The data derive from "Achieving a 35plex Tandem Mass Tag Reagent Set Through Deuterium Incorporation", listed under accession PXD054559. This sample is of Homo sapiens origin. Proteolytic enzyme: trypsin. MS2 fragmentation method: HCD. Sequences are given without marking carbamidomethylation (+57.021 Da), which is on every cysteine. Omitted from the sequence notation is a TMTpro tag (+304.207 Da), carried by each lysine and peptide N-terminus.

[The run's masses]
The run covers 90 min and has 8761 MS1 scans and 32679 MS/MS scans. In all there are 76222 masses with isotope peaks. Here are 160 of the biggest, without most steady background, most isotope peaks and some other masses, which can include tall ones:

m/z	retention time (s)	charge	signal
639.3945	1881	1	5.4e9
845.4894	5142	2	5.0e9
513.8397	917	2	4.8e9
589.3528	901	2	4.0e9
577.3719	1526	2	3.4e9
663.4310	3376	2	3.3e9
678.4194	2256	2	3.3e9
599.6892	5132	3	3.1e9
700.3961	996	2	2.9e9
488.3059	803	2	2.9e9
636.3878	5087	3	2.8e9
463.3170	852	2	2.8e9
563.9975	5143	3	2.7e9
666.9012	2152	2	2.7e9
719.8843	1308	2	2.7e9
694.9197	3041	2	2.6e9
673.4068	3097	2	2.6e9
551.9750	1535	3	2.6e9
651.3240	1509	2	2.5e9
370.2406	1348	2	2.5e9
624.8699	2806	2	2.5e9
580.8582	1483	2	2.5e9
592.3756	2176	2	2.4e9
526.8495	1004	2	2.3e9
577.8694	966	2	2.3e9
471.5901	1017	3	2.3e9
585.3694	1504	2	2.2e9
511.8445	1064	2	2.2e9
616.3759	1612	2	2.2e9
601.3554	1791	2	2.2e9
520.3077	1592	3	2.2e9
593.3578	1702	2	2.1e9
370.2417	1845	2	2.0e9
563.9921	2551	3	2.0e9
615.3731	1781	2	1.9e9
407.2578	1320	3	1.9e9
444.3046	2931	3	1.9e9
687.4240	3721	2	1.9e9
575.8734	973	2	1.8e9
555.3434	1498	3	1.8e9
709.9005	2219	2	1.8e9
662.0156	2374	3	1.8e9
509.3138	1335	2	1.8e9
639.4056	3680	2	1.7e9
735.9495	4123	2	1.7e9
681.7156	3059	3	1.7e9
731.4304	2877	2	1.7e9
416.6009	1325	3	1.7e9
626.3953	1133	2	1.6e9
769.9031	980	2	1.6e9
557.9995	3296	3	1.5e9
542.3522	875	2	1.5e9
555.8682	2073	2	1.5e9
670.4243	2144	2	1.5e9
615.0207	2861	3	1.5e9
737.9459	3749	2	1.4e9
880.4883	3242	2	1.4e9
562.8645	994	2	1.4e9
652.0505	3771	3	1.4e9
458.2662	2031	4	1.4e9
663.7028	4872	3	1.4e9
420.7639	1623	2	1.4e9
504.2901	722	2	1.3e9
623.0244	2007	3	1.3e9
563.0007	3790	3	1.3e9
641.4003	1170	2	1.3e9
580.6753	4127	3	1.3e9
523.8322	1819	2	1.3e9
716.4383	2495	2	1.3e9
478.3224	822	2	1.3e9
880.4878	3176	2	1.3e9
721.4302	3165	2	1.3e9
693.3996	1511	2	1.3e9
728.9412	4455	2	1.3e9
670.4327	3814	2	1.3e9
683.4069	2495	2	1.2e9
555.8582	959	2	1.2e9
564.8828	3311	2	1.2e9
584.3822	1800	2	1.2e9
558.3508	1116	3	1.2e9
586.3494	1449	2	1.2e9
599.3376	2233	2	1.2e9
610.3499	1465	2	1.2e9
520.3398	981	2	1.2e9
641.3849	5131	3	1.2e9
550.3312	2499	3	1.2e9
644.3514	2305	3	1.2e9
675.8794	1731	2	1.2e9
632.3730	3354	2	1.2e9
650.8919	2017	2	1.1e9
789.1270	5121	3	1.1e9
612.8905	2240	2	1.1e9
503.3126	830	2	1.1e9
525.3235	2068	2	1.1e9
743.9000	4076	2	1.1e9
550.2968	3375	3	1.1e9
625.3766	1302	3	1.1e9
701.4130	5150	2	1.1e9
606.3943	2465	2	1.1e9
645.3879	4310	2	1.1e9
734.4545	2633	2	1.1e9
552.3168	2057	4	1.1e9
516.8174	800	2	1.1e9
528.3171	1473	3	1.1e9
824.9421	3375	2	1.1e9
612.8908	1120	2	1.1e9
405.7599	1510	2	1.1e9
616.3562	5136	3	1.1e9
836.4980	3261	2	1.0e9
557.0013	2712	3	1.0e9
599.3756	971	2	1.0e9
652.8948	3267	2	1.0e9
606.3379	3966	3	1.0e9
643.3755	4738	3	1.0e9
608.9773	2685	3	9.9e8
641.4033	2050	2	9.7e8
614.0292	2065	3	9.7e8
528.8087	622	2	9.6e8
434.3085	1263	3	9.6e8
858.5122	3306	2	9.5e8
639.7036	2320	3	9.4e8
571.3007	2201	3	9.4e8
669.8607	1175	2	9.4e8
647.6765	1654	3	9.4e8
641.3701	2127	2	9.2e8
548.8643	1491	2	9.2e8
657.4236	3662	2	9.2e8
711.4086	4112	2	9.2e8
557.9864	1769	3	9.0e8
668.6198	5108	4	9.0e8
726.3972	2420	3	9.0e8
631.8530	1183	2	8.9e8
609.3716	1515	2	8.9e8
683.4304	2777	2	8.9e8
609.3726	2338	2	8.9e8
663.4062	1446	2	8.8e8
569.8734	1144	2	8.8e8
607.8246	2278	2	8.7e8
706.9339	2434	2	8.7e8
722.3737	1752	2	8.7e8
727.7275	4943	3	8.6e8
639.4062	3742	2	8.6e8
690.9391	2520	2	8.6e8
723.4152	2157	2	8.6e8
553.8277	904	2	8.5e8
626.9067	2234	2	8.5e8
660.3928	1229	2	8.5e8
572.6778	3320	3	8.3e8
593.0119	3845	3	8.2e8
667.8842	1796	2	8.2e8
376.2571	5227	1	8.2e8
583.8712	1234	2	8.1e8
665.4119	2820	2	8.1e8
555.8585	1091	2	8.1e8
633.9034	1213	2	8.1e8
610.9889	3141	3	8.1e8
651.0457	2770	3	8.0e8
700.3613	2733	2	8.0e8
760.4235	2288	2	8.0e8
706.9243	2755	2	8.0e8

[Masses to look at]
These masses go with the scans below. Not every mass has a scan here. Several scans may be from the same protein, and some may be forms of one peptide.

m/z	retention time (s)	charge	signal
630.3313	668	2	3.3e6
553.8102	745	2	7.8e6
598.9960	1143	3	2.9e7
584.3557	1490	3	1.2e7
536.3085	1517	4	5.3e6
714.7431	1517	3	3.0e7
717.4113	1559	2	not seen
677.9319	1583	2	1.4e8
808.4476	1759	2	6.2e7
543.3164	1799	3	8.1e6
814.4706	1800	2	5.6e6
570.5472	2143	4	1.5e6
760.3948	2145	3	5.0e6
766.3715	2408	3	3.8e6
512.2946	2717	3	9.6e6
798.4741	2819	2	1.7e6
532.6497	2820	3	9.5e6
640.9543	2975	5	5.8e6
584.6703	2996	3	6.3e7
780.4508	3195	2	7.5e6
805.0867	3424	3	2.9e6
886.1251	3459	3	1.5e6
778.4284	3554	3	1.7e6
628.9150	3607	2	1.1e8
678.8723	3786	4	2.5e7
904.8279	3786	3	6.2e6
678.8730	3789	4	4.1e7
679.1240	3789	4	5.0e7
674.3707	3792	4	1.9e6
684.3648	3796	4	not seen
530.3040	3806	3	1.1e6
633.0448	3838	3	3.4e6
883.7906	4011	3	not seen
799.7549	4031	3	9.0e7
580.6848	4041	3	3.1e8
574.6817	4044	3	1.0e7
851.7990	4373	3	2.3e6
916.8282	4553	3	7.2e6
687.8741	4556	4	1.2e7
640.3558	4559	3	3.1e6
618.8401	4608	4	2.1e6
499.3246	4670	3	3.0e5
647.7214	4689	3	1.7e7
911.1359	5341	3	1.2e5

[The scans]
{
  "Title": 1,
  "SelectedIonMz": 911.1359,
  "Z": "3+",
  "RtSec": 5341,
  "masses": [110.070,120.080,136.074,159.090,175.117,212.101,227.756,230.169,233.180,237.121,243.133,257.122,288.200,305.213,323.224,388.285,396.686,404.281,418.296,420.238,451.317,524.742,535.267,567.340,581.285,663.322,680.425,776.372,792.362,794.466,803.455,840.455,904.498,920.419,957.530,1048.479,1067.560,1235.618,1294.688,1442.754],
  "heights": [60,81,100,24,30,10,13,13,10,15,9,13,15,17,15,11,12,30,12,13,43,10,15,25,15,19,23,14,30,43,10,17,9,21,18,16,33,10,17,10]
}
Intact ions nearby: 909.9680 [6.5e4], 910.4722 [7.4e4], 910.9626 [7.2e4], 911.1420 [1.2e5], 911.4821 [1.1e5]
Annotation: 175.117 -> y1 +R, 288.200 -> y2 +I, 803.455 -> y7, 904.498 -> y8 +T, 1067.560 -> y9 +Y, 1294.688 -> y12 +GAV, 420.238 -> b1 +D, 535.267 -> b2 +D, 663.322 -> b3 +Q, 792.362 -> b4 +E, 920.419 -> b5 +Q, 1048.479 -> b6 +Q, 243.133 -> internal LE, 257.122 -> internal QQ, 120.080 -> Imm-F, 136.074 -> Imm-Y, 305.213 -> intact tag
Best hit: DDQEQQLEFGAVYTATITEIR 0.90

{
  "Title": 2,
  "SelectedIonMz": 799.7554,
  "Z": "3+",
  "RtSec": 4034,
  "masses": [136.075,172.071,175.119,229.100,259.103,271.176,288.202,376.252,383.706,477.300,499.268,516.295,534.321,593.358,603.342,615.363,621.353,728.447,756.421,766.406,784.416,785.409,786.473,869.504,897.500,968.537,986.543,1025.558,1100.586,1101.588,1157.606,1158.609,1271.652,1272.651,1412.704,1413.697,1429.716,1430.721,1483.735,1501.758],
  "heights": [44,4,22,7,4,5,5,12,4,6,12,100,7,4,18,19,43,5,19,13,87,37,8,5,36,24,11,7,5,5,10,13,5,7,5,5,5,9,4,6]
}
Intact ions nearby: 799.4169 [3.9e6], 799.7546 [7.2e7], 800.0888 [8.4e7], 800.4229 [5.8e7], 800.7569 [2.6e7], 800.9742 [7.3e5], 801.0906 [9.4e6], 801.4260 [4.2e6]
Annotation: 175.119 -> y1 +R, 288.202 -> y2 +L, 516.295 -> y4 +PM, 615.363 -> y5 +V, 728.447 -> y6 +L, 986.543 -> y9 +SNG, 1100.586 -> y10 +N, 1157.606 -> y11 +G, 1271.652 -> y12 +N, 1429.716 -> y14 +GT, 376.252 -> b1 +A, 477.300 -> b2 +T, 534.321 -> b3 +G, 621.353 -> b4 +S, 784.416 -> b5 +Y, 897.500 -> b6 +I, 968.537 -> b7 +A, 1025.558 -> b8 +G, 271.176 -> y2-NH3, 499.268 -> y4-NH3, 1412.704 -> y14-NH3, 1483.735 -> y15-NH3, 603.342 -> b4-H2O, 766.406 -> b5-H2O, 593.358 -> a4, 756.421 -> a5, 869.504 -> a6, 172.071 -> internal NG, 229.100 -> internal PM, 259.103 -> internal GNS, 136.075 -> Imm-Y, 1101.588 -> y10 isotope, 1158.609 -> y11 isotope, 1272.651 -> y12 isotope, 1413.697 -> y14-NH3 isotope
Best hit: ATGSYIAGTNGNSNGLVPMLR 0.99

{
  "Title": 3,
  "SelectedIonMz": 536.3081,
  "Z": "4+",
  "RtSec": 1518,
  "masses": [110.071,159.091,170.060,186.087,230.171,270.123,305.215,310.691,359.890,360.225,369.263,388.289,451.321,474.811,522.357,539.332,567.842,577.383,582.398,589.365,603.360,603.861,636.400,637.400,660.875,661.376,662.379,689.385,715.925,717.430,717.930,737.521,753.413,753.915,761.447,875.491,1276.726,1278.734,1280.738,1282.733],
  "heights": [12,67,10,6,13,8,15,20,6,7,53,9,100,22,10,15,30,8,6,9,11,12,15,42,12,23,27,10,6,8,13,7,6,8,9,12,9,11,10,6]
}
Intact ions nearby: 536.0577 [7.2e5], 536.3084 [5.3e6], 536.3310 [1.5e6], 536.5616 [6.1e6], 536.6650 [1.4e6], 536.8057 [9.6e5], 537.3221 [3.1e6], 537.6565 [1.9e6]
Annotation: 451.321 -> y1 +K, 637.400 -> y2 +W, 737.521 -> b1 +K, 369.263 -> b1 2+, 474.811 -> b3 2+ +PN, 539.332 -> b4 2+ +E, 567.842 -> b5 2+ +G, 603.360 -> b6 2+ +A, 660.875 -> b7 2+ +D, 689.385 -> b8 2+ +G, 753.413 -> b9 2+ +Q, 310.691 -> y2-NH3 2+, 186.087 -> internal GQ, 159.091 -> Imm-W, 305.215 -> intact tag, 603.861 -> b6 2+ isotope, 753.915 -> b9 2+ isotope
Best hit: KPNEGADGQWK 0.99

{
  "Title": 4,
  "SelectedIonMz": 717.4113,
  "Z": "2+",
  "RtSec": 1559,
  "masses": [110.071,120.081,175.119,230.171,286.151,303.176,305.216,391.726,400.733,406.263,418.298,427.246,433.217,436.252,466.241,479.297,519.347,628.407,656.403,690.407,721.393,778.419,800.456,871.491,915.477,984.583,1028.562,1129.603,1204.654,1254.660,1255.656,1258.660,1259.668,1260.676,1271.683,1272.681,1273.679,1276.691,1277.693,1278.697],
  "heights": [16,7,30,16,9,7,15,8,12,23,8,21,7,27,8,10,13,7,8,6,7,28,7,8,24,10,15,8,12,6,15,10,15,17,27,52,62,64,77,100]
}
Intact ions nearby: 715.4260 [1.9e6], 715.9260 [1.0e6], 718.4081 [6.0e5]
Annotation: 175.119 -> y1 +R, 303.176 -> y2 +Q, 721.393 -> y6, 778.419 -> y7 +G, 915.477 -> y8 +H, 1028.562 -> y9 +L, 406.263 -> b1 +T, 519.347 -> b2 +L, 656.403 -> b3 +H, 800.456 -> b5 +GS, 400.733 -> b5 2+, 871.491 -> b6 +A, 436.252 -> b6 2+, 984.583 -> b7 +L, 286.151 -> y2-NH3, 433.217 -> y3-NH3, 391.726 -> b5-H2O 2+, 427.246 -> b6-H2O 2+, 628.407 -> a3, 110.071 -> Imm-H, 120.081 -> Imm-F, 305.216 -> intact tag
Best hit: TLHGSALFQR 0.99

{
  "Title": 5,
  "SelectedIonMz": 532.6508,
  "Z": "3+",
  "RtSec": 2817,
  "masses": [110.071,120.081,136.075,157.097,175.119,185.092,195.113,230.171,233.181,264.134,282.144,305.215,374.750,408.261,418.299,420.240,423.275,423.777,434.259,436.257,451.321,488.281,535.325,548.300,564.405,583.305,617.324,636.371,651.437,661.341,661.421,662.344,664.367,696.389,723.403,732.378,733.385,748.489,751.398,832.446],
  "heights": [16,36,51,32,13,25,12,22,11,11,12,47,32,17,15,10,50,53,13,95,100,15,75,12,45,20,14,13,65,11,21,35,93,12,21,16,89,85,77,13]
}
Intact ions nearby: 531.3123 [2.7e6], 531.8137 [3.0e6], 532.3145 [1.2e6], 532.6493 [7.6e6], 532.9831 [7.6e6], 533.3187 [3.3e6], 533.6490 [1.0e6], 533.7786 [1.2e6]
Annotation: 451.321 -> y1 +K, 564.405 -> y2 +L, 651.437 -> y3 +S, 748.489 -> y4 +P, 374.750 -> y4 2+, 423.275 -> y5 2+ +P, 436.257 -> b1 +M, 535.325 -> b2 +V, 664.367 -> b3 +E, 751.398 -> b4 +S, 733.385 -> b4-H2O, 408.261 -> a1, 636.371 -> a3, 723.403 -> a4, 157.097 -> internal SP-CO, 185.092 -> internal SP, 195.113 -> internal PP, 264.134 -> internal SPP-H2O, 282.144 -> internal SPP, 305.215 -> intact tag, 423.777 -> y5 2+ isotope
Best hit: MVESPPSLK 0.99

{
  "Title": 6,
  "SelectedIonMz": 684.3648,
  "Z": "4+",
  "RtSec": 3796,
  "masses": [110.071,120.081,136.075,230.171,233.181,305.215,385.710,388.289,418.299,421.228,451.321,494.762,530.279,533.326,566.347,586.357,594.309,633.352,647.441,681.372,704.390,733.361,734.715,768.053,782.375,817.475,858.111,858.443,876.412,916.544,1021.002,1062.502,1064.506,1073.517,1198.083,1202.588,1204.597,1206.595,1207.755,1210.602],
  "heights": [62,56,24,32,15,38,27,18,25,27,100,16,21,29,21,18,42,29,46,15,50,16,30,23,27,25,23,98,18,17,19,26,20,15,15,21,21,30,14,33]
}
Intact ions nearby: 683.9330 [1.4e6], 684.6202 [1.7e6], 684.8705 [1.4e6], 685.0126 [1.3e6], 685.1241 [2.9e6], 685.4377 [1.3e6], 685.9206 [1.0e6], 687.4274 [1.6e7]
Annotation: 451.321 -> y1 +K, 566.347 -> y2 +D, 681.372 -> y3 +D, 1202.588 -> y8, 782.375 -> y11 2+ +PYT, 734.715 -> y17 3+, 418.299 -> b1 +I, 533.326 -> b2 +D, 704.390 -> b4 +GN, 817.475 -> b5 +L, 916.544 -> b6 +V, 586.357 -> b8 2+ +VR, 136.075 -> Imm-Y, 305.215 -> intact tag
Best hit: IDGNLVVRPYTPISSDDDK with a sodium ion in place of a proton (+21.982 Da); the site is not settled 0.90

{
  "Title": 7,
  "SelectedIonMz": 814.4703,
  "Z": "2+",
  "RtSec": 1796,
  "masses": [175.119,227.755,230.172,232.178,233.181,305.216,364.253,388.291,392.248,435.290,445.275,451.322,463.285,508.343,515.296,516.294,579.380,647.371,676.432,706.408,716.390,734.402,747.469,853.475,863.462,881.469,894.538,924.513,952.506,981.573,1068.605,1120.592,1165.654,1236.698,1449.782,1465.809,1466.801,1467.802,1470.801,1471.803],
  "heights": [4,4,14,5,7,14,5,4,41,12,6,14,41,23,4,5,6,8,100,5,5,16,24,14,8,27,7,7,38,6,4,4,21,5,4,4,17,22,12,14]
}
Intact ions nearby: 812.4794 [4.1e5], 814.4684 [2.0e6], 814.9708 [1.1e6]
Annotation: 451.322 -> y1 +K, 508.343 -> y2 +G, 579.380 -> y3 +A, 676.432 -> y4 +P, 747.469 -> y5 +A, 894.538 -> y6 +F, 981.573 -> y7 +S, 1068.605 -> y8 +S, 1165.654 -> y9 +P, 1236.698 -> y10 +A, 392.248 -> b1 +S, 463.285 -> b2 +A, 647.371 -> b4 +PS, 734.402 -> b5 +S, 881.469 -> b6 +F, 952.506 -> b7 +A, 1120.592 -> b9 +PA, 445.275 -> b2-H2O, 716.390 -> b5-H2O, 863.462 -> b6-H2O, 364.253 -> a1, 435.290 -> a2, 706.408 -> a5, 853.475 -> a6, 924.513 -> a7, 305.216 -> intact tag
Best hit: SAPSSFAPAGK 0.99

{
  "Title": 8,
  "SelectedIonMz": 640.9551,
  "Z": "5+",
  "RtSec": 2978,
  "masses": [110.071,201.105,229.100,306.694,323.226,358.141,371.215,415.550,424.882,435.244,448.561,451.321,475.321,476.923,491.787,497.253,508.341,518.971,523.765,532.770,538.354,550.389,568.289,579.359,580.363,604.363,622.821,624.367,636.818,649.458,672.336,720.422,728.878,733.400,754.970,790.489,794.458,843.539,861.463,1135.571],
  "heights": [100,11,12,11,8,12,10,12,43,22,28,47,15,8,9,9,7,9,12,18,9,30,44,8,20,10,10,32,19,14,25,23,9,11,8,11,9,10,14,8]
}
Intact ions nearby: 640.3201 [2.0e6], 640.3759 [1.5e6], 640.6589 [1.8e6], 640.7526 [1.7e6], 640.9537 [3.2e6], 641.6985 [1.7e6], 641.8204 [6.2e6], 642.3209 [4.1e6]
Annotation: 451.321 -> y1 +K, 550.389 -> y2 +V, 649.458 -> y3 +V, 843.539 -> y5 +GH, 497.253 -> b6 2+, 532.770 -> b7 2+ +A, 1135.571 -> b8 +A, 568.289 -> b8 2+, 636.818 -> b9 2+ +H, 424.882 -> b9 3+, 672.336 -> b10 2+ +A, 448.561 -> b10 3+, 728.878 -> b11 2+ +I, 523.765 -> b7-H2O 2+, 110.071 -> Imm-H
Best hit: FSTHESAAHAIVSVNGTTIEGHVVK at M+1 0.85; or FSTHESAAHAIVSVN[Deamidated]GTTIEGHVVK 0.05
A deamidated peptide is hard to tell from a heavier isotope of the unmodified one.

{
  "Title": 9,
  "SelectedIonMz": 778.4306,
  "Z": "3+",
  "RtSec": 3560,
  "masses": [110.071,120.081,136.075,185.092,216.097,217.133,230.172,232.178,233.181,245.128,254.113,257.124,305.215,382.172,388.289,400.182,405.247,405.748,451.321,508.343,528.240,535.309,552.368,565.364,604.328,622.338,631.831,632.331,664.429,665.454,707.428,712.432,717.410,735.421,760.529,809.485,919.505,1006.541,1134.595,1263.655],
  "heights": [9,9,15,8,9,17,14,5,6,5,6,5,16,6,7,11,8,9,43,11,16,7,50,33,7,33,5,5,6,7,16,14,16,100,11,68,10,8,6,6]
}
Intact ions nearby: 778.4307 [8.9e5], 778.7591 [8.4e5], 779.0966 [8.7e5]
Annotation: 451.321 -> y1 +K, 508.343 -> y2 +G, 565.364 -> y3 +G, 712.432 -> y4 +F, 809.485 -> y5 +P, 405.247 -> y5 2+, 535.309 -> b2 +TE, 622.338 -> b3 +S, 735.421 -> b4 +L, 919.505 -> b6 +PS, 1006.541 -> b7 +S, 1134.595 -> b8 +Q, 604.328 -> b3-H2O, 717.410 -> b4-H2O, 707.428 -> a4, 185.092 -> internal PS, 216.097 -> internal SQ, 217.133 -> internal PF-CO, 245.128 -> internal PF, 257.124 -> internal QQ, 400.182 -> internal PSSQ, 528.240 -> internal PSSQQ, 120.081 -> Imm-F, 136.075 -> Imm-Y, 305.215 -> intact tag
Best hit: TESLPSSQQYVPFGGK 0.90

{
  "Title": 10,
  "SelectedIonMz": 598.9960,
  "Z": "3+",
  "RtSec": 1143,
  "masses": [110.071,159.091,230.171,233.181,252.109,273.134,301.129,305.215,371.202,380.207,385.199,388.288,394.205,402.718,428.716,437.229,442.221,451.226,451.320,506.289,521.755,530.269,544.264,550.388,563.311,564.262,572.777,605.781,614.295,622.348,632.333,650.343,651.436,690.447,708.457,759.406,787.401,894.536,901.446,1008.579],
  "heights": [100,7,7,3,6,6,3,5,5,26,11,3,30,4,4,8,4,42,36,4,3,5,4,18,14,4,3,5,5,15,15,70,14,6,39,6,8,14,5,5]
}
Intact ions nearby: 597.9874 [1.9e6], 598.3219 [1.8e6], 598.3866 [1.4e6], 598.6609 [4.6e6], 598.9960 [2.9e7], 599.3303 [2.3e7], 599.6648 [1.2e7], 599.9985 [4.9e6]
Annotation: 451.320 -> y1 +K, 550.388 -> y2 +V, 651.436 -> y3 +T, 708.457 -> y4 +G, 894.536 -> y5 +W, 1008.579 -> y6 +N, 506.289 -> b3 +GGS, 563.311 -> b4 +G, 650.343 -> b5 +S, 787.401 -> b6 +H, 394.205 -> b6 2+, 901.446 -> b7 +N, 451.226 -> b7 2+, 544.264 -> b8 2+ +W, 572.777 -> b9 2+ +G, 690.447 -> y4-H2O, 632.333 -> b5-H2O, 385.199 -> b6-H2O 2+, 442.221 -> b7-H2O 2+, 564.262 -> b9-NH3 2+, 614.295 -> b10-H2O 2+, 622.348 -> a5, 759.406 -> a6, 252.109 -> internal HN, 273.134 -> internal NW-CO, 301.129 -> internal NW, 110.071 -> Imm-H, 159.091 -> Imm-W, 305.215 -> intact tag
Best hit: GGSGSHNWGTVK 0.99

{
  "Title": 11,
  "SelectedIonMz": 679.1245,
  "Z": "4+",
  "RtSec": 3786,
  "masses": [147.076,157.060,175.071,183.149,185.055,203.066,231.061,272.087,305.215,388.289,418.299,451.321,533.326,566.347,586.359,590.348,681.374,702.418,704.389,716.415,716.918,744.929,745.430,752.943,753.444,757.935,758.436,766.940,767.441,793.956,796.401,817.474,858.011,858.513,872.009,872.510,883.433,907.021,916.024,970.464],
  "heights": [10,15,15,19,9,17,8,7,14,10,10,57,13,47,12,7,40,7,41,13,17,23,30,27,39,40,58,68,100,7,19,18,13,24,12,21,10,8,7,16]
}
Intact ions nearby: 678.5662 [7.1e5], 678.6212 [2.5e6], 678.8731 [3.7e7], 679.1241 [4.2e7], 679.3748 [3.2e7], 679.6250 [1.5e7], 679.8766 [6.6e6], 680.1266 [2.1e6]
Annotation: 451.321 -> y1 +K, 566.347 -> y2 +D, 681.374 -> y3 +D, 796.401 -> y4 +D, 883.433 -> y5 +S, 970.464 -> y6 +S, 418.299 -> b1 +I, 533.326 -> b2 +D, 590.348 -> b3 +G, 704.389 -> b4 +N, 817.474 -> b5 +L, 586.359 -> b8 2+ +VVR, 716.415 -> b10 2+ +PY, 766.940 -> b11 2+ +T, 872.009 -> b13 2+ +PI, 757.935 -> b11-H2O 2+, 907.021 -> b14-NH3 2+, 147.076 -> internal SS-CO, 157.060 -> internal SS-H2O, 175.071 -> internal SS, 185.055 -> internal SD-H2O, 203.066 -> internal SD, 231.061 -> internal DD, 305.215 -> intact tag, 716.918 -> b10 2+ isotope, 758.436 -> b11-H2O 2+ isotope, 767.441 -> b11 2+ isotope, 872.510 -> b13 2+ isotope
Best hit: IDGNLVVRPYTPISSDDDK at M+1 0.99

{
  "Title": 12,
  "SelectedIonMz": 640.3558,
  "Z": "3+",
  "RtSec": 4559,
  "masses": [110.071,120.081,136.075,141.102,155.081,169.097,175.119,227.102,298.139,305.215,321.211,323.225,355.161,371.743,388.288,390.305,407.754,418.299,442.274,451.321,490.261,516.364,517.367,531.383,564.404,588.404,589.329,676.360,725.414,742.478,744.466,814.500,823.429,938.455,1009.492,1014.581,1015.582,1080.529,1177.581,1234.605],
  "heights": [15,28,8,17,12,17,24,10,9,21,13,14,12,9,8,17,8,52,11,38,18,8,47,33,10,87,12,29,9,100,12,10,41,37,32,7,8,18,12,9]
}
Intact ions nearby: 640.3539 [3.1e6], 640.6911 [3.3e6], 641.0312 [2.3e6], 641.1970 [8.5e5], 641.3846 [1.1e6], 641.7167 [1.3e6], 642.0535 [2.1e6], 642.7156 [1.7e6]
Annotation: 175.119 -> y1 +R, 490.261 -> y4 +SVE, 589.329 -> y5 +V, 676.360 -> y6 +S, 823.429 -> y7 +F, 938.455 -> y8 +D, 1009.492 -> y9 +A, 1080.529 -> y10 +A, 1177.581 -> y11 +P, 1234.605 -> y12 +G, 418.299 -> b1 +L, 531.383 -> b2 +L, 588.404 -> b3 +G, 742.478 -> b5 +PG, 390.305 -> a1, 141.102 -> internal PA-CO, 155.081 -> internal GP, 169.097 -> internal PA, 355.161 -> internal PAAD, 120.081 -> Imm-F, 305.215 -> intact tag
Best hit: LLGPGPAADFSVSVER 0.99

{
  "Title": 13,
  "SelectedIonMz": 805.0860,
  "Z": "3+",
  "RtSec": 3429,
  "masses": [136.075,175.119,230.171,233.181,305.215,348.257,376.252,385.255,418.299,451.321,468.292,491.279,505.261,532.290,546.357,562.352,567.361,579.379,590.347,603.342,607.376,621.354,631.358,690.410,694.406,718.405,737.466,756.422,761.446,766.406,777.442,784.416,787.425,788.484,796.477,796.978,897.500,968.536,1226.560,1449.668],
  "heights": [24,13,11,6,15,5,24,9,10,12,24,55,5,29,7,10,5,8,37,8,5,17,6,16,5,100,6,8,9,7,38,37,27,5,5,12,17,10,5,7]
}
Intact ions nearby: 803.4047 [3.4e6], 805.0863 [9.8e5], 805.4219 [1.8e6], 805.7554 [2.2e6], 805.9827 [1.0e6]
Relative to scan 2, this peptide measures about 15.99 Da heavier. The peaks in common include that scan's b1, b4, b5, b6, b7 and y1. Moved by the same mass: that scan's y4 to 532.290, y5 to 631.358.
Annotation: 175.119 -> y1 +R, 532.290 -> y4 +PM[Oxidation]L, 631.358 -> y5 +V, 376.252 -> b1 +A, 621.354 -> b4 +TGS, 784.416 -> b5 +Y, 897.500 -> b6 +I, 968.536 -> b7 +A, 468.292 -> y4-CH4SO, 567.361 -> y5-CH4SO, 737.466 -> y7-CH4SO, 603.342 -> b4-H2O, 766.406 -> b5-H2O, 348.257 -> a1, 756.422 -> a5, 136.075 -> Imm-Y, 305.215 -> intact tag
Best hit: ATGSYIAGTNGNSNGLVPM[Oxidation]LR 0.90

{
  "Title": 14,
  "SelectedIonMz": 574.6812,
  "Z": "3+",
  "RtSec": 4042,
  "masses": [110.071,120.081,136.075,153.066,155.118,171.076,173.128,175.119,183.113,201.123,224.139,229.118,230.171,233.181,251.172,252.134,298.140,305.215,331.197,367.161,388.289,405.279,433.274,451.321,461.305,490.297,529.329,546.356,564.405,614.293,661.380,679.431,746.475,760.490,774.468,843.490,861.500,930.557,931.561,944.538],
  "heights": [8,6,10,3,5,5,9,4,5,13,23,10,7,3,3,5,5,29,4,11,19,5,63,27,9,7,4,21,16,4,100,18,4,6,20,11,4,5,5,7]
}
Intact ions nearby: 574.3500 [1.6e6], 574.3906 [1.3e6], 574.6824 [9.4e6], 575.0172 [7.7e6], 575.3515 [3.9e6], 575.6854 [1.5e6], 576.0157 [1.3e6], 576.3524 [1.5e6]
Annotation: 451.321 -> y1 +K, 564.405 -> y2 +L, 679.431 -> y3 +D, 433.274 -> b1 +Q, 546.356 -> b2 +I, 661.380 -> b3 +D, 774.468 -> b4 +L, 861.500 -> b5 +S, 944.538 -> b6 +T[Dehydrated], 760.490 -> y4-H2O, 930.557 -> y6-H2O, 529.329 -> b2-NH3, 843.490 -> b5-H2O, 405.279 -> a1, 746.475 -> a4, 153.066 -> internal ST[Dehydrated]-H2O, 155.118 -> internal T[Dehydrated]V-CO, 171.076 -> internal ST[Dehydrated], 173.128 -> internal LS-CO, 183.113 -> internal T[Dehydrated]V, 201.123 -> internal LS, 229.118 -> internal ID, 298.140 -> internal T[Dehydrated]VD, 305.215 -> intact tag, 931.561 -> y6-H2O isotope
Best hit: QIDLST[Dehydrated]VDLK 0.75

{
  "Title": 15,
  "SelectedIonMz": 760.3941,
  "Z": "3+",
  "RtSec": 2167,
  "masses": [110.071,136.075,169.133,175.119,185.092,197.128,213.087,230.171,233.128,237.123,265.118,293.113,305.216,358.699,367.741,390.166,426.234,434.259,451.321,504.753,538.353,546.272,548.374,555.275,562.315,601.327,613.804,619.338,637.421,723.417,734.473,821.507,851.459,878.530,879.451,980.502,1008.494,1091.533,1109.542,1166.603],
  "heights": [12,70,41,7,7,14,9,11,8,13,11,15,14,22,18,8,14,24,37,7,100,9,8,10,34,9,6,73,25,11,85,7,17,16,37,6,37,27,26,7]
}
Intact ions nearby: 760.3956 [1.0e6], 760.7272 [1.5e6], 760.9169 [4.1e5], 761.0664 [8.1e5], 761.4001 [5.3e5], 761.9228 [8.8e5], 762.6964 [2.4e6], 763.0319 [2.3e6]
Annotation: 451.321 -> y1 +K, 538.353 -> y2 +S, 637.421 -> y3 +V, 734.473 -> y4 +P, 367.741 -> y4 2+, 821.507 -> y5 +S, 878.530 -> y6 +G, 434.259 -> b1 +E, 562.315 -> b2 +Q, 619.338 -> b3 +G, 879.451 -> b5 +PY, 1008.494 -> b6 +E, 1109.542 -> b7 +T, 601.327 -> b3-H2O, 1091.533 -> b7-H2O, 851.459 -> a5, 980.502 -> a6, 169.133 -> internal PV-CO, 185.092 -> internal SP, 197.128 -> internal PV, 237.123 -> internal TY-CO, 265.118 -> internal TY, 293.113 -> internal YE, 390.166 -> internal PYE, 136.075 -> Imm-Y, 305.216 -> intact tag
Best hit: EQGPYETYEGSPVSK 0.99

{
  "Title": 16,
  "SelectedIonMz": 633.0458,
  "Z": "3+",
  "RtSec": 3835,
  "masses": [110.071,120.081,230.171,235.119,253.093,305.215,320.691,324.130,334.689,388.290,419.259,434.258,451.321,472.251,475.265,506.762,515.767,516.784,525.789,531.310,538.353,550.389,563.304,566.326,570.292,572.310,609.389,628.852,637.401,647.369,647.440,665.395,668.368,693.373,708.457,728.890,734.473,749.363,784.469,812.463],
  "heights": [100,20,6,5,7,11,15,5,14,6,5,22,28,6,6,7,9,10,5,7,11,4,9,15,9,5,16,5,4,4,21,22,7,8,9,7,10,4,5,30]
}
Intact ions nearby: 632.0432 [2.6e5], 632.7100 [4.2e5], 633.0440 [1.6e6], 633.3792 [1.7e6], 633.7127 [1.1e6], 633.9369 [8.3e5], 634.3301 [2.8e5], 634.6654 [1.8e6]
Annotation: 451.321 -> y1 +K, 550.389 -> y2 +V, 647.440 -> y3 +P, 734.473 -> y4 +S, 419.259 -> b1 +N, 566.326 -> b2 +F, 665.395 -> b3 +V, 812.463 -> b4 +F, 475.265 -> b5 2+ +H, 525.789 -> b6 2+ +T, 516.784 -> b6-H2O 2+, 637.401 -> a3, 784.469 -> a4, 110.071 -> Imm-H, 120.081 -> Imm-F, 305.215 -> intact tag
Best hit: NFVFHTLSPVK 0.99

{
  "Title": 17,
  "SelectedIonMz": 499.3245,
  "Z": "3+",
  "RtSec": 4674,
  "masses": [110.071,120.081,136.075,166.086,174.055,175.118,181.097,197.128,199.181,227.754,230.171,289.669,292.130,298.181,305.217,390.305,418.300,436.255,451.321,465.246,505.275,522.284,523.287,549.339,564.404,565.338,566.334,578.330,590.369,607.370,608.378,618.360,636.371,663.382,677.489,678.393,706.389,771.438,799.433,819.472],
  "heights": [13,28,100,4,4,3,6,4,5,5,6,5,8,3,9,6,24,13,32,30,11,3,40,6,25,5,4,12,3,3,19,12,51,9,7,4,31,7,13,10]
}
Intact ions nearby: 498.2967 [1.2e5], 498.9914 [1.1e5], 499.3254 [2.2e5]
Annotation: 451.321 -> y1 +K, 564.404 -> y2 +L, 677.489 -> y3 +L, 465.246 -> b1 +C, 578.330 -> b2 +L, 706.389 -> b3 +Q, 819.472 -> b4 +L, 678.393 -> a3, 305.217 -> intact tag
Best hit: CLQLLLK 0.99

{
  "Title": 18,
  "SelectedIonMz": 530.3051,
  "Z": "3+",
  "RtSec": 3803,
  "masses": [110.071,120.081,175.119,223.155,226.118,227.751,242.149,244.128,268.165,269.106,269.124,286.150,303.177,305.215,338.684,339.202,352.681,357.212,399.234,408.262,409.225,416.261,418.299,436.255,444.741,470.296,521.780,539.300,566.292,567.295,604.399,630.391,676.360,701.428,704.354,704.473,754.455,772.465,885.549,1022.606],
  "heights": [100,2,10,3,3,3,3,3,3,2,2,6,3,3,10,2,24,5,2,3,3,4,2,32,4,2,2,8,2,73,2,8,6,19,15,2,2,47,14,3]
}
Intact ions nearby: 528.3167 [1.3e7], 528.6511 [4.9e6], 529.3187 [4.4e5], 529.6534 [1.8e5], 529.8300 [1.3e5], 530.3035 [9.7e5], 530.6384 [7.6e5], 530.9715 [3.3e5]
Annotation: 175.119 -> y1 +R, 303.177 -> y2 +Q, 416.261 -> y3 +I, 630.391 -> y5 +TL, 701.428 -> y6 +A, 772.465 -> y7 +A, 885.549 -> y8 +I, 1022.606 -> y9 +H, 436.255 -> b1 +M, 567.295 -> b2 +M, 704.354 -> b3 +H, 352.681 -> b3 2+, 409.225 -> b4 2+ +I, 444.741 -> b5 2+ +A, 286.150 -> y2-NH3, 399.234 -> y3-NH3, 754.455 -> y7-H2O, 521.780 -> b7-H2O 2+, 408.262 -> a1, 539.300 -> a2, 676.360 -> a3, 226.118 -> internal AAT-H2O, 242.149 -> internal IQ, 244.128 -> internal AAT, 269.106 -> internal MH, 357.212 -> internal IAAT, 110.071 -> Imm-H, 305.215 -> intact tag
Best hit: MMHIAATLIQR 0.99

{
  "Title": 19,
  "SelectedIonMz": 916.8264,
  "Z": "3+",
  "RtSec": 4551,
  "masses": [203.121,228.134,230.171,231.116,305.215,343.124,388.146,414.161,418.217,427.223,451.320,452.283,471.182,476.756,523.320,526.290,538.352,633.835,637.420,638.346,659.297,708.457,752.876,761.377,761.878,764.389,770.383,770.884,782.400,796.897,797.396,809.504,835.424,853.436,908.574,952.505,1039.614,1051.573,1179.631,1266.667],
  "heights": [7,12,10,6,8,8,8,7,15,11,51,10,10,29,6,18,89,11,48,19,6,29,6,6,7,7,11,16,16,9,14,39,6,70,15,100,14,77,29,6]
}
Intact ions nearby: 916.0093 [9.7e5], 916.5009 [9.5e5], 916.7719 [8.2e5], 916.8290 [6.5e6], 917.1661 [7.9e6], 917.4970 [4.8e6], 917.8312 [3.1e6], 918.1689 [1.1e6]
Annotation: 451.320 -> y1 +K, 538.352 -> y2 +S, 637.420 -> y3 +V, 708.457 -> y4 +A, 809.504 -> y5 +T, 908.574 -> y6 +V, 1039.614 -> y7 +M, 452.283 -> b1 +F, 523.320 -> b2 +A, 638.346 -> b3 +D, 782.400 -> b5 +GS, 853.436 -> b6 +A, 952.505 -> b7 +V, 1051.573 -> b8 +V, 1179.631 -> b9 +Q, 1266.667 -> b10 +S, 764.389 -> b5-H2O, 835.424 -> b6-H2O, 203.121 -> internal VM-CO, 228.134 -> internal VQ, 231.116 -> internal VM, 388.146 -> internal QSGD, 305.215 -> intact tag
Best hit: FADGSAVVQSGDTAVMVTAVSK 0.99

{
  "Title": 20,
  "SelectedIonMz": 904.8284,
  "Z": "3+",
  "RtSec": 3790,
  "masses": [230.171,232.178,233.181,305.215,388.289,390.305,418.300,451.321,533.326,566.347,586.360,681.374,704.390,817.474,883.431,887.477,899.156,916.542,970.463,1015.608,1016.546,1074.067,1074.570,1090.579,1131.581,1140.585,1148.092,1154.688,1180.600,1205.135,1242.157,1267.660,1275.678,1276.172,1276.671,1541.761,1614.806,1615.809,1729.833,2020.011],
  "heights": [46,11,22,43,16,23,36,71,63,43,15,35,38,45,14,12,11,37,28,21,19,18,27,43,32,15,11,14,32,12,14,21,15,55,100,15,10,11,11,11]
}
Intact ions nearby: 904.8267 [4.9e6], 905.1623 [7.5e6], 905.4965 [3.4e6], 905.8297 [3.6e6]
Compared with scan 6, this peptide measures about 21.97 Da lighter. Recurring here: that scan's b2, b4, b5, b6, b8 2+, y1, y2 and y3. Moved by the same mass: that scan's y8 to 1180.600.
Annotation: 451.321 -> y1 +K, 566.347 -> y2 +D, 681.374 -> y3 +D, 883.431 -> y5 +SD, 970.463 -> y6 +S, 1180.600 -> y8 +PI, 1541.761 -> y11 +PYT, 1090.579 -> y17 2+, 1148.092 -> y18 2+ +D, 418.300 -> b1 +I, 533.326 -> b2 +D, 704.390 -> b4 +GN, 817.474 -> b5 +L, 916.542 -> b6 +V, 1015.608 -> b7 +V, 586.360 -> b8 2+ +R, 1016.546 -> b16 2+, 1074.067 -> b17 2+ +D, 1131.581 -> b18 2+ +D, 1154.688 -> b8-NH3, 390.305 -> a1, 899.156 -> precursor-NH3 3+, 305.215 -> intact tag, 1074.570 -> b17 2+ isotope
Best hit: IDGNLVVRPYTPISSDDDK 0.99

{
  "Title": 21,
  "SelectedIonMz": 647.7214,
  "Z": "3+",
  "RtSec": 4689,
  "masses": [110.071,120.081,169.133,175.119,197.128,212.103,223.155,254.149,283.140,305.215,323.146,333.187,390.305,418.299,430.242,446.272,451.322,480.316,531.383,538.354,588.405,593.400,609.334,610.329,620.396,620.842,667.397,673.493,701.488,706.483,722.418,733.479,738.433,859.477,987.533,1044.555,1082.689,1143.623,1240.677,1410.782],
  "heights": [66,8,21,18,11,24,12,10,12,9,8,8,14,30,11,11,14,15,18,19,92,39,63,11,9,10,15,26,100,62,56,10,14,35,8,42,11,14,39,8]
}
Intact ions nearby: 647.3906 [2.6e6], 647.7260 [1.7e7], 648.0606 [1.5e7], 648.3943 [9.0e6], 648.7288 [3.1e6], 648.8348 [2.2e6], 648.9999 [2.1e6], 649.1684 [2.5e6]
Annotation: 175.119 -> y1 +R, 333.187 -> y3 +SA, 446.272 -> y4 +L, 609.334 -> y5 +Y, 722.418 -> y6 +I, 859.477 -> y7 +H, 430.242 -> y7 2+, 987.533 -> y8 +Q, 1044.555 -> y9 +G, 1143.623 -> y10 +V, 1240.677 -> y11 +P, 620.842 -> y11 2+, 1410.782 -> y13 +GL, 418.299 -> b1 +I, 531.383 -> b2 +L, 588.405 -> b3 +G, 701.488 -> b4 +L, 1082.689 -> b8, 390.305 -> a1, 673.493 -> a4, 169.133 -> internal PV-CO, 197.128 -> internal PV, 254.149 -> internal PVG, 323.146 -> internal GQH, 110.071 -> Imm-H, 305.215 -> intact tag
Best hit: ILGLPVGQHIYLSAR 0.90

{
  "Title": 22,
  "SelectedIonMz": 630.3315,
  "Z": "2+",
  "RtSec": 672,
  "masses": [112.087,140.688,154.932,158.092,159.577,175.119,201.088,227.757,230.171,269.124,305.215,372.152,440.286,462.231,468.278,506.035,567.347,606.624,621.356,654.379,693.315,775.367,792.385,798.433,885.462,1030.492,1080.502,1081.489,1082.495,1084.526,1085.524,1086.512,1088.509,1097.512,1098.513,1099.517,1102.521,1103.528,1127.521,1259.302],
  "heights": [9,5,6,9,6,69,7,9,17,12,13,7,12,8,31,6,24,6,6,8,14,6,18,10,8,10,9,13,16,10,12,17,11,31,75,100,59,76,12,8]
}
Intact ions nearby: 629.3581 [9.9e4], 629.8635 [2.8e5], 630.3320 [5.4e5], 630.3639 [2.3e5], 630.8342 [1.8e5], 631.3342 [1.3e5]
Annotation: 175.119 -> y1 +R, 462.231 -> y4 +SAE, 693.315 -> y7 +SGS, 792.385 -> y8 +V, 468.278 -> b1 +Y, 567.347 -> b2 +V, 654.379 -> b3 +S, 798.433 -> b5 +GS, 885.462 -> b6 +S, 158.092 -> y1-NH3, 440.286 -> a1, 112.087 -> Imm-R-NH3, 305.215 -> intact tag
Best hit: YVSGSSAER 0.99

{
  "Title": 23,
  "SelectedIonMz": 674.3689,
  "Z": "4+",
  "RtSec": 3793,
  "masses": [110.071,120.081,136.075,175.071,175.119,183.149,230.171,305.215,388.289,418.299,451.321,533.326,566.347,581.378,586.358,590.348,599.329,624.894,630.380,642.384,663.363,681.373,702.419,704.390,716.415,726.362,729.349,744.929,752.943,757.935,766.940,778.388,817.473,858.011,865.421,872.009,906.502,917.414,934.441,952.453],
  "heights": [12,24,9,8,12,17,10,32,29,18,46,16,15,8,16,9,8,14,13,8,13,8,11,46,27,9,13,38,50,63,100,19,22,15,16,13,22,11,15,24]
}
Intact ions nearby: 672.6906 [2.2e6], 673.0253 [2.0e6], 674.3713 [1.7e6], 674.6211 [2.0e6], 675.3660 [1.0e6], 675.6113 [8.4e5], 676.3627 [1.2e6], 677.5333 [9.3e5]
Annotation: 451.321 -> y1 +K, 566.347 -> y2 +D, 681.373 -> y3 +D, 778.388 -> y4 +D[Dehydrated], 865.421 -> y5 +S, 952.453 -> y6 +S, 418.299 -> b1 +I, 533.326 -> b2 +D, 590.348 -> b3 +G, 704.390 -> b4 +N, 817.473 -> b5 +L, 586.358 -> b8 2+ +VVR, 716.415 -> b10 2+ +PY, 766.940 -> b11 2+ +T, 872.009 -> b13 2+ +PI, 663.363 -> y3-H2O, 934.441 -> y6-H2O, 757.935 -> b11-H2O 2+, 175.071 -> internal SS, 136.075 -> Imm-Y, 305.215 -> intact tag
Best hit: IDGNLVVRPYTPISSD[Dehydrated]DDK 0.50; or IDGNLVVRPYTPISSDD[Dehydrated]DK 0.25; or IDGNLVVRPYTPISS[Dehydrated]DDDK 0.10
The doubt is over which residue is modified.

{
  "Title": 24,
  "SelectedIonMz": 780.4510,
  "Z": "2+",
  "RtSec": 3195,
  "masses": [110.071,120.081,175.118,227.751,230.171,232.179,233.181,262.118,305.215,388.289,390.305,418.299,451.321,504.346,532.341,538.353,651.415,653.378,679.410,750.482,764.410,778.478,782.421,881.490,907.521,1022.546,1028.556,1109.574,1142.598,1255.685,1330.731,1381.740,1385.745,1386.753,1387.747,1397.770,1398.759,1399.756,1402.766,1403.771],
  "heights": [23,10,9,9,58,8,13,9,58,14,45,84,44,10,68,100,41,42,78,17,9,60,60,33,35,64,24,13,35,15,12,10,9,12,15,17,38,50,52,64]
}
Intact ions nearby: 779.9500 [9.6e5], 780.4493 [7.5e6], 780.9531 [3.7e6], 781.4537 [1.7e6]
Annotation: 451.321 -> y1 +K, 538.353 -> y2 +S, 653.378 -> y3 +D, 782.421 -> y4 +E, 881.490 -> y5 +V, 1028.556 -> y6 +F, 1142.598 -> y7 +N, 418.299 -> b1 +L, 532.341 -> b2 +N, 679.410 -> b3 +F, 778.478 -> b4 +V, 907.521 -> b5 +E, 1022.546 -> b6 +D, 1109.574 -> b7 +S, 764.410 -> y4-H2O, 390.305 -> a1, 504.346 -> a2, 651.415 -> a3, 750.482 -> a4, 262.118 -> internal NF, 120.081 -> Imm-F, 305.215 -> intact tag
Best hit: LNFVEDSK 0.99

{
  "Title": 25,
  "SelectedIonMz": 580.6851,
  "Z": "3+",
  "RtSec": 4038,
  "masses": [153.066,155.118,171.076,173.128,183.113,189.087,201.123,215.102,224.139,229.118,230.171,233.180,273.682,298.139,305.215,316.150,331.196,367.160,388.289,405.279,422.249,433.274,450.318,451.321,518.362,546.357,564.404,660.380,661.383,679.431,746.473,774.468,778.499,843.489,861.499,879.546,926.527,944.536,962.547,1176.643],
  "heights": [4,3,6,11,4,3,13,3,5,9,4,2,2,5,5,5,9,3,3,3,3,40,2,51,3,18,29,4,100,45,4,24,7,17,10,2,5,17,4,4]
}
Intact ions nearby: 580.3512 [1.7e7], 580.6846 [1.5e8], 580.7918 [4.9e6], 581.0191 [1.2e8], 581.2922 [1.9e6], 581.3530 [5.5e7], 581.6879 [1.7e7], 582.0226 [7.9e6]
Annotation: 451.321 -> y1 +K, 564.404 -> y2 +L, 679.431 -> y3 +D, 778.499 -> y4 +V, 879.546 -> y5 +T, 433.274 -> b1 +Q, 546.357 -> b2 +I, 661.383 -> b3 +D, 774.468 -> b4 +L, 861.499 -> b5 +S, 962.547 -> b6 +T, 1176.643 -> b8 +VD, 843.489 -> b5-H2O, 944.536 -> b6-H2O, 405.279 -> a1, 518.362 -> a2, 746.473 -> a4, 171.076 -> internal ST-H2O, 173.128 -> internal LS-CO, 183.113 -> internal LS-H2O, 189.087 -> internal ST, 201.123 -> internal LS, 215.102 -> internal VD, 229.118 -> internal ID, 298.139 -> internal DLS-H2O, 316.150 -> internal DLS, 305.215 -> intact tag
Best hit: QIDLSTVDLK 0.99

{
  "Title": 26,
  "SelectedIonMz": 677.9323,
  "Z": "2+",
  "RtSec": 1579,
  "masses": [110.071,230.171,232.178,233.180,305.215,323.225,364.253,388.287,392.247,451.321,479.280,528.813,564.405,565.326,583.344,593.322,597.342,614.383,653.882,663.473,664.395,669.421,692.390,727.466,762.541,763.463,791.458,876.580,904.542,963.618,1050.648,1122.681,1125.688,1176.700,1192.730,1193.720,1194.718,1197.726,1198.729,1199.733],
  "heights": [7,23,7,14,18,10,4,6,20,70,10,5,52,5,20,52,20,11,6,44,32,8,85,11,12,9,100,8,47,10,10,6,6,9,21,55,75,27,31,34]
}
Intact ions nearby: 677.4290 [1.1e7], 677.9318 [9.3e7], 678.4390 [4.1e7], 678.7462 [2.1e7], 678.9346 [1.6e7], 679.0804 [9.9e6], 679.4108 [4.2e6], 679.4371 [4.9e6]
Annotation: 451.321 -> y1 +K, 564.405 -> y2 +I, 663.473 -> y3 +V, 762.541 -> y4 +V, 876.580 -> y5 +N, 963.618 -> y6 +S, 392.247 -> b1 +S, 479.280 -> b2 +S, 593.322 -> b3 +N, 692.390 -> b4 +V, 791.458 -> b5 +V, 904.542 -> b6 +I, 364.253 -> a1, 565.326 -> a3, 664.395 -> a4, 763.463 -> a5, 669.421 -> precursor-NH3 2+, 305.215 -> intact tag
Best hit: SSNVVIK 0.50; or SSNVVLK 0.50
These differ only by I and L, which have the same mass.

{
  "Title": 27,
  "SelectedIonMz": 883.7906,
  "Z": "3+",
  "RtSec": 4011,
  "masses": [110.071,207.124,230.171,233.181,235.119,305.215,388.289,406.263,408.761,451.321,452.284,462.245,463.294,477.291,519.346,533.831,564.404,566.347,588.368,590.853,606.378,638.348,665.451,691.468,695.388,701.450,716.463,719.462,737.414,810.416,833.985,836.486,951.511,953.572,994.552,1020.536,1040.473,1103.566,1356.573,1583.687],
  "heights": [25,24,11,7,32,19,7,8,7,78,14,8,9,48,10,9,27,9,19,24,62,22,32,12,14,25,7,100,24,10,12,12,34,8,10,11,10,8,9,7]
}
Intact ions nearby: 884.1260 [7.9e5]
Annotation: 451.321 -> y1 +K, 566.347 -> y2 +D, 695.388 -> y3 +E, 810.416 -> y4 +D, 1040.473 -> y6 +DD, 1356.573 -> y9 +SND, 1583.687 -> y11 +NL, 406.263 -> b1 +T, 519.346 -> b2 +L, 606.378 -> b3 +S, 719.462 -> b4 +I, 953.572 -> b6 +PH, 477.291 -> b6 2+, 533.831 -> b7 2+ +I, 590.853 -> b8 2+ +N, 588.368 -> b3-H2O, 701.450 -> b4-H2O, 691.468 -> a4, 207.124 -> internal PH-CO, 235.119 -> internal PH, 462.245 -> internal PHIN, 110.071 -> Imm-H, 305.215 -> intact tag
Best hit: TLSIPHINLSNDDDDEDK 0.99

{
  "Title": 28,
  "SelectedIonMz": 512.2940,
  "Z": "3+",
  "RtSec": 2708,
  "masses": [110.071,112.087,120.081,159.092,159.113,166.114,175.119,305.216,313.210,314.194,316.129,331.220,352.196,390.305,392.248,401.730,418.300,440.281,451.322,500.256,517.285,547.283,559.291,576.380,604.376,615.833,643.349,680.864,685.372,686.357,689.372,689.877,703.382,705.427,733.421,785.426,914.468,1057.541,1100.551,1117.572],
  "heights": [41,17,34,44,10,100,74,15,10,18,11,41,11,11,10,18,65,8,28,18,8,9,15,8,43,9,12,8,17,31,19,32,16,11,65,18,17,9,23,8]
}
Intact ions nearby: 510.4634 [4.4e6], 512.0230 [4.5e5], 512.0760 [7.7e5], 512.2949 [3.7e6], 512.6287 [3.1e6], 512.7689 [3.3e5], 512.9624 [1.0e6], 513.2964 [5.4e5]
Annotation: 175.119 -> y1 +R, 331.220 -> y2 +R, 166.114 -> y2 2+, 517.285 -> y4 +AD, 703.382 -> y6 +SV, 352.196 -> y6 2+, 401.730 -> y7 2+ +V, 1117.572 -> y9 +WE, 559.291 -> y9 2+, 418.300 -> b1 +L, 604.376 -> b2 +W, 733.421 -> b3 +E, 313.210 -> y2-H2O, 314.194 -> y2-NH3, 500.256 -> y4-NH3, 685.372 -> y6-H2O, 686.357 -> y6-NH3, 785.426 -> y7-NH3, 914.468 -> y8-NH3, 1100.551 -> y9-NH3, 390.305 -> a1, 576.380 -> a2, 705.427 -> a3, 316.129 -> internal WE, 112.087 -> Imm-R-NH3, 159.092 -> Imm-W, 305.216 -> intact tag
Best hit: LWEVSVADRR 0.99

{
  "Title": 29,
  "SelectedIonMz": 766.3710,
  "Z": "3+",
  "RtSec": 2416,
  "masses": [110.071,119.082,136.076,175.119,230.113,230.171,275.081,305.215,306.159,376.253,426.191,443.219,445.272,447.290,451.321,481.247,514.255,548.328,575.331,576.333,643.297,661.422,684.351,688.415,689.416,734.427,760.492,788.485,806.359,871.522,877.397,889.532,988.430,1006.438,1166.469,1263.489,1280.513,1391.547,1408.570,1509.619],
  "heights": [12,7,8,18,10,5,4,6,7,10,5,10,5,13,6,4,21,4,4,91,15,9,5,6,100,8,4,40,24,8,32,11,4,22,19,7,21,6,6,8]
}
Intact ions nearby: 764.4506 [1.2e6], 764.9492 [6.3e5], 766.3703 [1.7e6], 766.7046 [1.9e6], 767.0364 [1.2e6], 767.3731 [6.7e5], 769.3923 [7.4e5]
Annotation: 175.119 -> y1 +R, 306.159 -> y2 +M, 443.219 -> y3 +H, 514.255 -> y4 +A, 643.297 -> y5 +E, 806.359 -> y6 +Y, 877.397 -> y7 +A, 1006.438 -> y8 +E, 1166.469 -> y9 +C, 1280.513 -> y10 +N, 1408.570 -> y11 +Q, 1509.619 -> y12 +T, 376.253 -> b1 +A, 447.290 -> b2 +A, 576.333 -> b3 +E, 689.416 -> b4 +L, 788.485 -> b5 +V, 889.532 -> b6 +T, 426.191 -> y3-NH3, 988.430 -> y8-H2O, 1263.489 -> y10-NH3, 1391.547 -> y11-NH3, 871.522 -> b6-H2O, 661.422 -> a4, 760.492 -> a5, 230.113 -> internal TQ, 275.081 -> internal NC, 110.071 -> Imm-H, 136.076 -> Imm-Y, 305.215 -> intact tag
Best hit: AAELVTQNCEAYEAHMR 0.99

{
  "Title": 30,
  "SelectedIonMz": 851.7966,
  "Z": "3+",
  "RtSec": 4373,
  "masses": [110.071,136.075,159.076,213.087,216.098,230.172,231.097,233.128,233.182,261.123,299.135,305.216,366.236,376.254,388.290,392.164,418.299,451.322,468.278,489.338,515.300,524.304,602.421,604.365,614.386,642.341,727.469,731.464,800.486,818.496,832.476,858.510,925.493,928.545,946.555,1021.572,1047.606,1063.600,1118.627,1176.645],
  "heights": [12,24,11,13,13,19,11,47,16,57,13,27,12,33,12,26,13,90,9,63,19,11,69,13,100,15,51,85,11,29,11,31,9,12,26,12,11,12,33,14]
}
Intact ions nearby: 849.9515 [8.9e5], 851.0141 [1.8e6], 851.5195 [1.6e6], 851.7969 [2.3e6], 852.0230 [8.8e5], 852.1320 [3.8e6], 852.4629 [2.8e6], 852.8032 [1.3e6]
Annotation: 451.322 -> y1 +K, 614.386 -> y2 +Y, 727.469 -> y3 +L, 858.510 -> y4 +M, 1021.572 -> y5 +Y, 1118.627 -> y6 +P, 376.254 -> b1 +A, 489.338 -> b2 +I, 602.421 -> b3 +I, 731.464 -> b4 +E, 818.496 -> b5 +S, 946.555 -> b6 +Q, 1047.606 -> b7 +T, 1176.645 -> b8 +E, 800.486 -> b5-H2O, 928.545 -> b6-H2O, 159.076 -> internal TG, 213.087 -> internal TE-H2O, 216.098 -> internal SQ, 231.097 -> internal TE, 233.128 -> internal PY-CO, 261.123 -> internal PY, 392.164 -> internal PYM, 136.075 -> Imm-Y, 305.216 -> intact tag
Best hit: AIIESQTETGTPYMLYK 0.99

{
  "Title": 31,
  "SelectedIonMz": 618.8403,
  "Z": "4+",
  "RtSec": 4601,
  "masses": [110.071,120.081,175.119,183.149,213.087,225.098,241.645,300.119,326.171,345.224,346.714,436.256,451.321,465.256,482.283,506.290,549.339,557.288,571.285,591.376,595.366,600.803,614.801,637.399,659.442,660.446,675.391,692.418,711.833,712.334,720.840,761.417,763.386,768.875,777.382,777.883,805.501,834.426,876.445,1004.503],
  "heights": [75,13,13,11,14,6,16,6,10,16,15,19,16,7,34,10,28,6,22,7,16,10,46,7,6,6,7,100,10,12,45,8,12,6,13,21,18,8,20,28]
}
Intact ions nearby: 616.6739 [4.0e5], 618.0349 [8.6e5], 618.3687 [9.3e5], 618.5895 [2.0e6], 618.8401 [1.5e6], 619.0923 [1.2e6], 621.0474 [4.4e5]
Annotation: 175.119 -> y1 +R, 345.224 -> y3 +GL, 482.283 -> y4 +H, 241.645 -> y4 2+, 595.366 -> y5 +L, 692.418 -> y6 +P, 346.714 -> y6 2+, 805.501 -> y7 +L, 436.256 -> b1 +M, 549.339 -> b2 +I, 761.417 -> b4 +PD, 876.445 -> b5 +D, 1004.503 -> b6 +Q, 571.285 -> b7 2+ +H, 614.801 -> b8 2+ +S, 720.840 -> b10 2+ +PD, 777.382 -> b11 2+ +L, 465.256 -> y4-NH3, 675.391 -> y6-NH3, 711.833 -> b10-H2O 2+, 712.334 -> b10-NH3 2+, 768.875 -> b11-NH3 2+, 213.087 -> internal PD, 225.098 -> internal HS, 300.119 -> internal SPD, 326.171 -> internal IPD, 110.071 -> Imm-H, 777.883 -> b11 2+ isotope
Best hit: MIPDDQHSPDLILPLHGLR at M+1 0.99

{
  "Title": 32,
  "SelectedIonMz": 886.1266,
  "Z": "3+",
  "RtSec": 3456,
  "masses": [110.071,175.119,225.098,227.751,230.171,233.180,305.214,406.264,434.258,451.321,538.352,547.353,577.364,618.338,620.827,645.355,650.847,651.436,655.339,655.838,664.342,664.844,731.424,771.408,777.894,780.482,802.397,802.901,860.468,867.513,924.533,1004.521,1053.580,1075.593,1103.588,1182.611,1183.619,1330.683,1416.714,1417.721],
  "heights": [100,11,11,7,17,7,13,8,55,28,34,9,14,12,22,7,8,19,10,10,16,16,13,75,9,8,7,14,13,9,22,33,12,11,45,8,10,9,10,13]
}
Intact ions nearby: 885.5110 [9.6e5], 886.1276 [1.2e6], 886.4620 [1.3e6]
Annotation: 451.321 -> y1 +K, 538.352 -> y2 +S, 651.436 -> y3 +L, 780.482 -> y4 +E, 867.513 -> y5 +S, 924.533 -> y6 +G, 1053.580 -> y7 +E, 1182.611 -> y8 +E, 1416.714 -> y10 +SF, 434.258 -> b1 +E, 618.338 -> b3 +PS, 731.424 -> b4 +L, 860.468 -> b5 +E, 1004.521 -> b7 +SG, 1103.588 -> b8 +V, 620.827 -> b9 2+ +H, 664.342 -> b10 2+ +S, 802.397 -> b12 2+ +FE, 655.339 -> b10-H2O 2+, 406.264 -> a1, 1075.593 -> a8, 225.098 -> internal HS, 110.071 -> Imm-H, 305.214 -> intact tag, 655.838 -> b10-H2O 2+ isotope, 664.844 -> b10 2+ isotope, 1183.619 -> y8 isotope, 1417.721 -> y10 isotope
Best hit: EPSLESGVHSFEEGSELSK 0.99

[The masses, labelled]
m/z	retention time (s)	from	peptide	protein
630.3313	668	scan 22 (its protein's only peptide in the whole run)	YVSGSSAER	RHBDD2 (rests on one peptide)
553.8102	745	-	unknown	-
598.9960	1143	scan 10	GGSGSHNWGTVK	SERBP1
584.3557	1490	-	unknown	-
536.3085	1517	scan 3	KPNEGADGQWK	SERBP1
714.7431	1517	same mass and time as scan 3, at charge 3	KPNEGADGQWK	SERBP1
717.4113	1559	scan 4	TLHGSALFQR	PNPT1
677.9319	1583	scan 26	SSNVVIK (I or L uncertain)	PBK (or a close relative)
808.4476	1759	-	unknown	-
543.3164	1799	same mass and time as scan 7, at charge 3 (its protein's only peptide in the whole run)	SAPSSFAPAGK	PROSER2 (rests on one peptide)
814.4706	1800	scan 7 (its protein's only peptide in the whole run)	SAPSSFAPAGK	PROSER2 (rests on one peptide)
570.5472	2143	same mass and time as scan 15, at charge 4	EQGPYETYEGSPVSK	RRM1
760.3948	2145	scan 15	EQGPYETYEGSPVSK	RRM1
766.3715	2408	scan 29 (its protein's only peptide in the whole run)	AAELVTQNCEAYEAHMR	SCLY (rests on one peptide)
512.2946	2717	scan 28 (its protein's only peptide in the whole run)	LWEVSVADRR	NKIRAS2 (rests on one peptide)
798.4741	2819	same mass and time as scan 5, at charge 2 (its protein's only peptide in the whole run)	MVESPPSLK	ALG11 (rests on one peptide)
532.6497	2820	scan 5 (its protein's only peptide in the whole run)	MVESPPSLK	ALG11 (rests on one peptide)
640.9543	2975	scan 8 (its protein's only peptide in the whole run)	FSTHESAAHAIVSVNGTTIEGHVVK at M+1	TIAL1 (rests on one peptide)
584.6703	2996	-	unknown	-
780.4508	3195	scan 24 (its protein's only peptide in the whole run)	LNFVEDSK	SMCR8 (rests on one peptide)
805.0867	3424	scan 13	ATGSYIAGTNGNSNGLVPM[Oxidation]LR	RRM1
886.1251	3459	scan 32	EPSLESGVHSFEEGSELSK	CLSPN
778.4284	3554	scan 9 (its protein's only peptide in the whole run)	TESLPSSQQYVPFGGK	TIAM1 (rests on one peptide)
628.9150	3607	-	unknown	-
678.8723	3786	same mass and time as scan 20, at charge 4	IDGNLVVRPYTPISSDDDK	CYB5R3
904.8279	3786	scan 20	IDGNLVVRPYTPISSDDDK	CYB5R3
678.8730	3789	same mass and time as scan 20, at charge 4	IDGNLVVRPYTPISSDDDK	CYB5R3
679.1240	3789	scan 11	IDGNLVVRPYTPISSDDDK at M+1	CYB5R3
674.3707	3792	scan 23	IDGNLVVRPYTPISSD[Dehydrated]DDK (site uncertain)	CYB5R3
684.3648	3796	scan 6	IDGNLVVRPYTPISSDDDK plus a sodium ion in place of a proton (+21.982 Da), site not determined	CYB5R3
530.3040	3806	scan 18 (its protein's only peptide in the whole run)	MMHIAATLIQR	ASPM (rests on one peptide)
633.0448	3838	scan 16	NFVFHTLSPVK	CLSPN
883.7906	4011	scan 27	TLSIPHINLSNDDDDEDK	PBK
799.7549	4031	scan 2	ATGSYIAGTNGNSNGLVPMLR	RRM1
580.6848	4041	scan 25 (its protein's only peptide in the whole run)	QIDLSTVDLK	MANF (rests on one peptide)
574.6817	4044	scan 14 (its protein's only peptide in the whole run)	QIDLST[Dehydrated]VDLK (uncertain)	MANF, if the peptide is right (rests on one peptide)
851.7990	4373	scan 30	AIIESQTETGTPYMLYK	RRM1
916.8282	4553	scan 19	FADGSAVVQSGDTAVMVTAVSK	PNPT1
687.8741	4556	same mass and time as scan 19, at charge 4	FADGSAVVQSGDTAVMVTAVSK	PNPT1
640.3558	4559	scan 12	LLGPGPAADFSVSVER	NAGLU
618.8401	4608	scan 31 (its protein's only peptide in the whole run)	MIPDDQHSPDLILPLHGLR at M+1	LRP5 (rests on one peptide)
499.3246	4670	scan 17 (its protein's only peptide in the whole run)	CLQLLLK	TARBP1 (rests on one peptide)
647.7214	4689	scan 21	ILGLPVGQHIYLSAR	CYB5R3
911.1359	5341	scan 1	DDQEQQLEFGAVYTATITEIR	PNPT1

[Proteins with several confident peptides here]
- Scans 1, 4 and 19: 3 peptides of Polyribonucleotide nucleotidyltransferase 1, mitochondrial (PNPT1, Q8TCS8). These scans cover residues 66-87, 379-388 and 670-690 of its 783 residues.
- Scans 2, 13, 15 and 30: 3 peptides of Ribonucleoside-diphosphate reductase large subunit (RRM1, P23921). These scans cover residues 257-277, 392-408 and 549-563 of its 792 residues.
- Scans 3 and 10: 2 peptides of SERPINE1 mRNA-binding protein 1 (SERBP1, Q8NC51). These scans cover residues 217-228 and 310-320 of its 408 residues.
- Scans 6, 11, 20, 21 and 23: 2 peptides of NADH-cytochrome b5 reductase 3 (CYB5R3, P00387). These scans cover residues 70-103 of its 301 residues.
- Scans 16 and 32: 2 peptides of Claspin (CLSPN, Q9HAW4). These scans cover residues 251-269 and 1282-1292 of its 1339 residues.
- Scans 26 and 27: 2 peptides of Lymphokine-activated killer T-cell-originated protein kinase (PBK, Q96KB5). These scans cover residues 170-176 and 242-259 of its 322 residues. 1 of the peptides could also come from a close relative.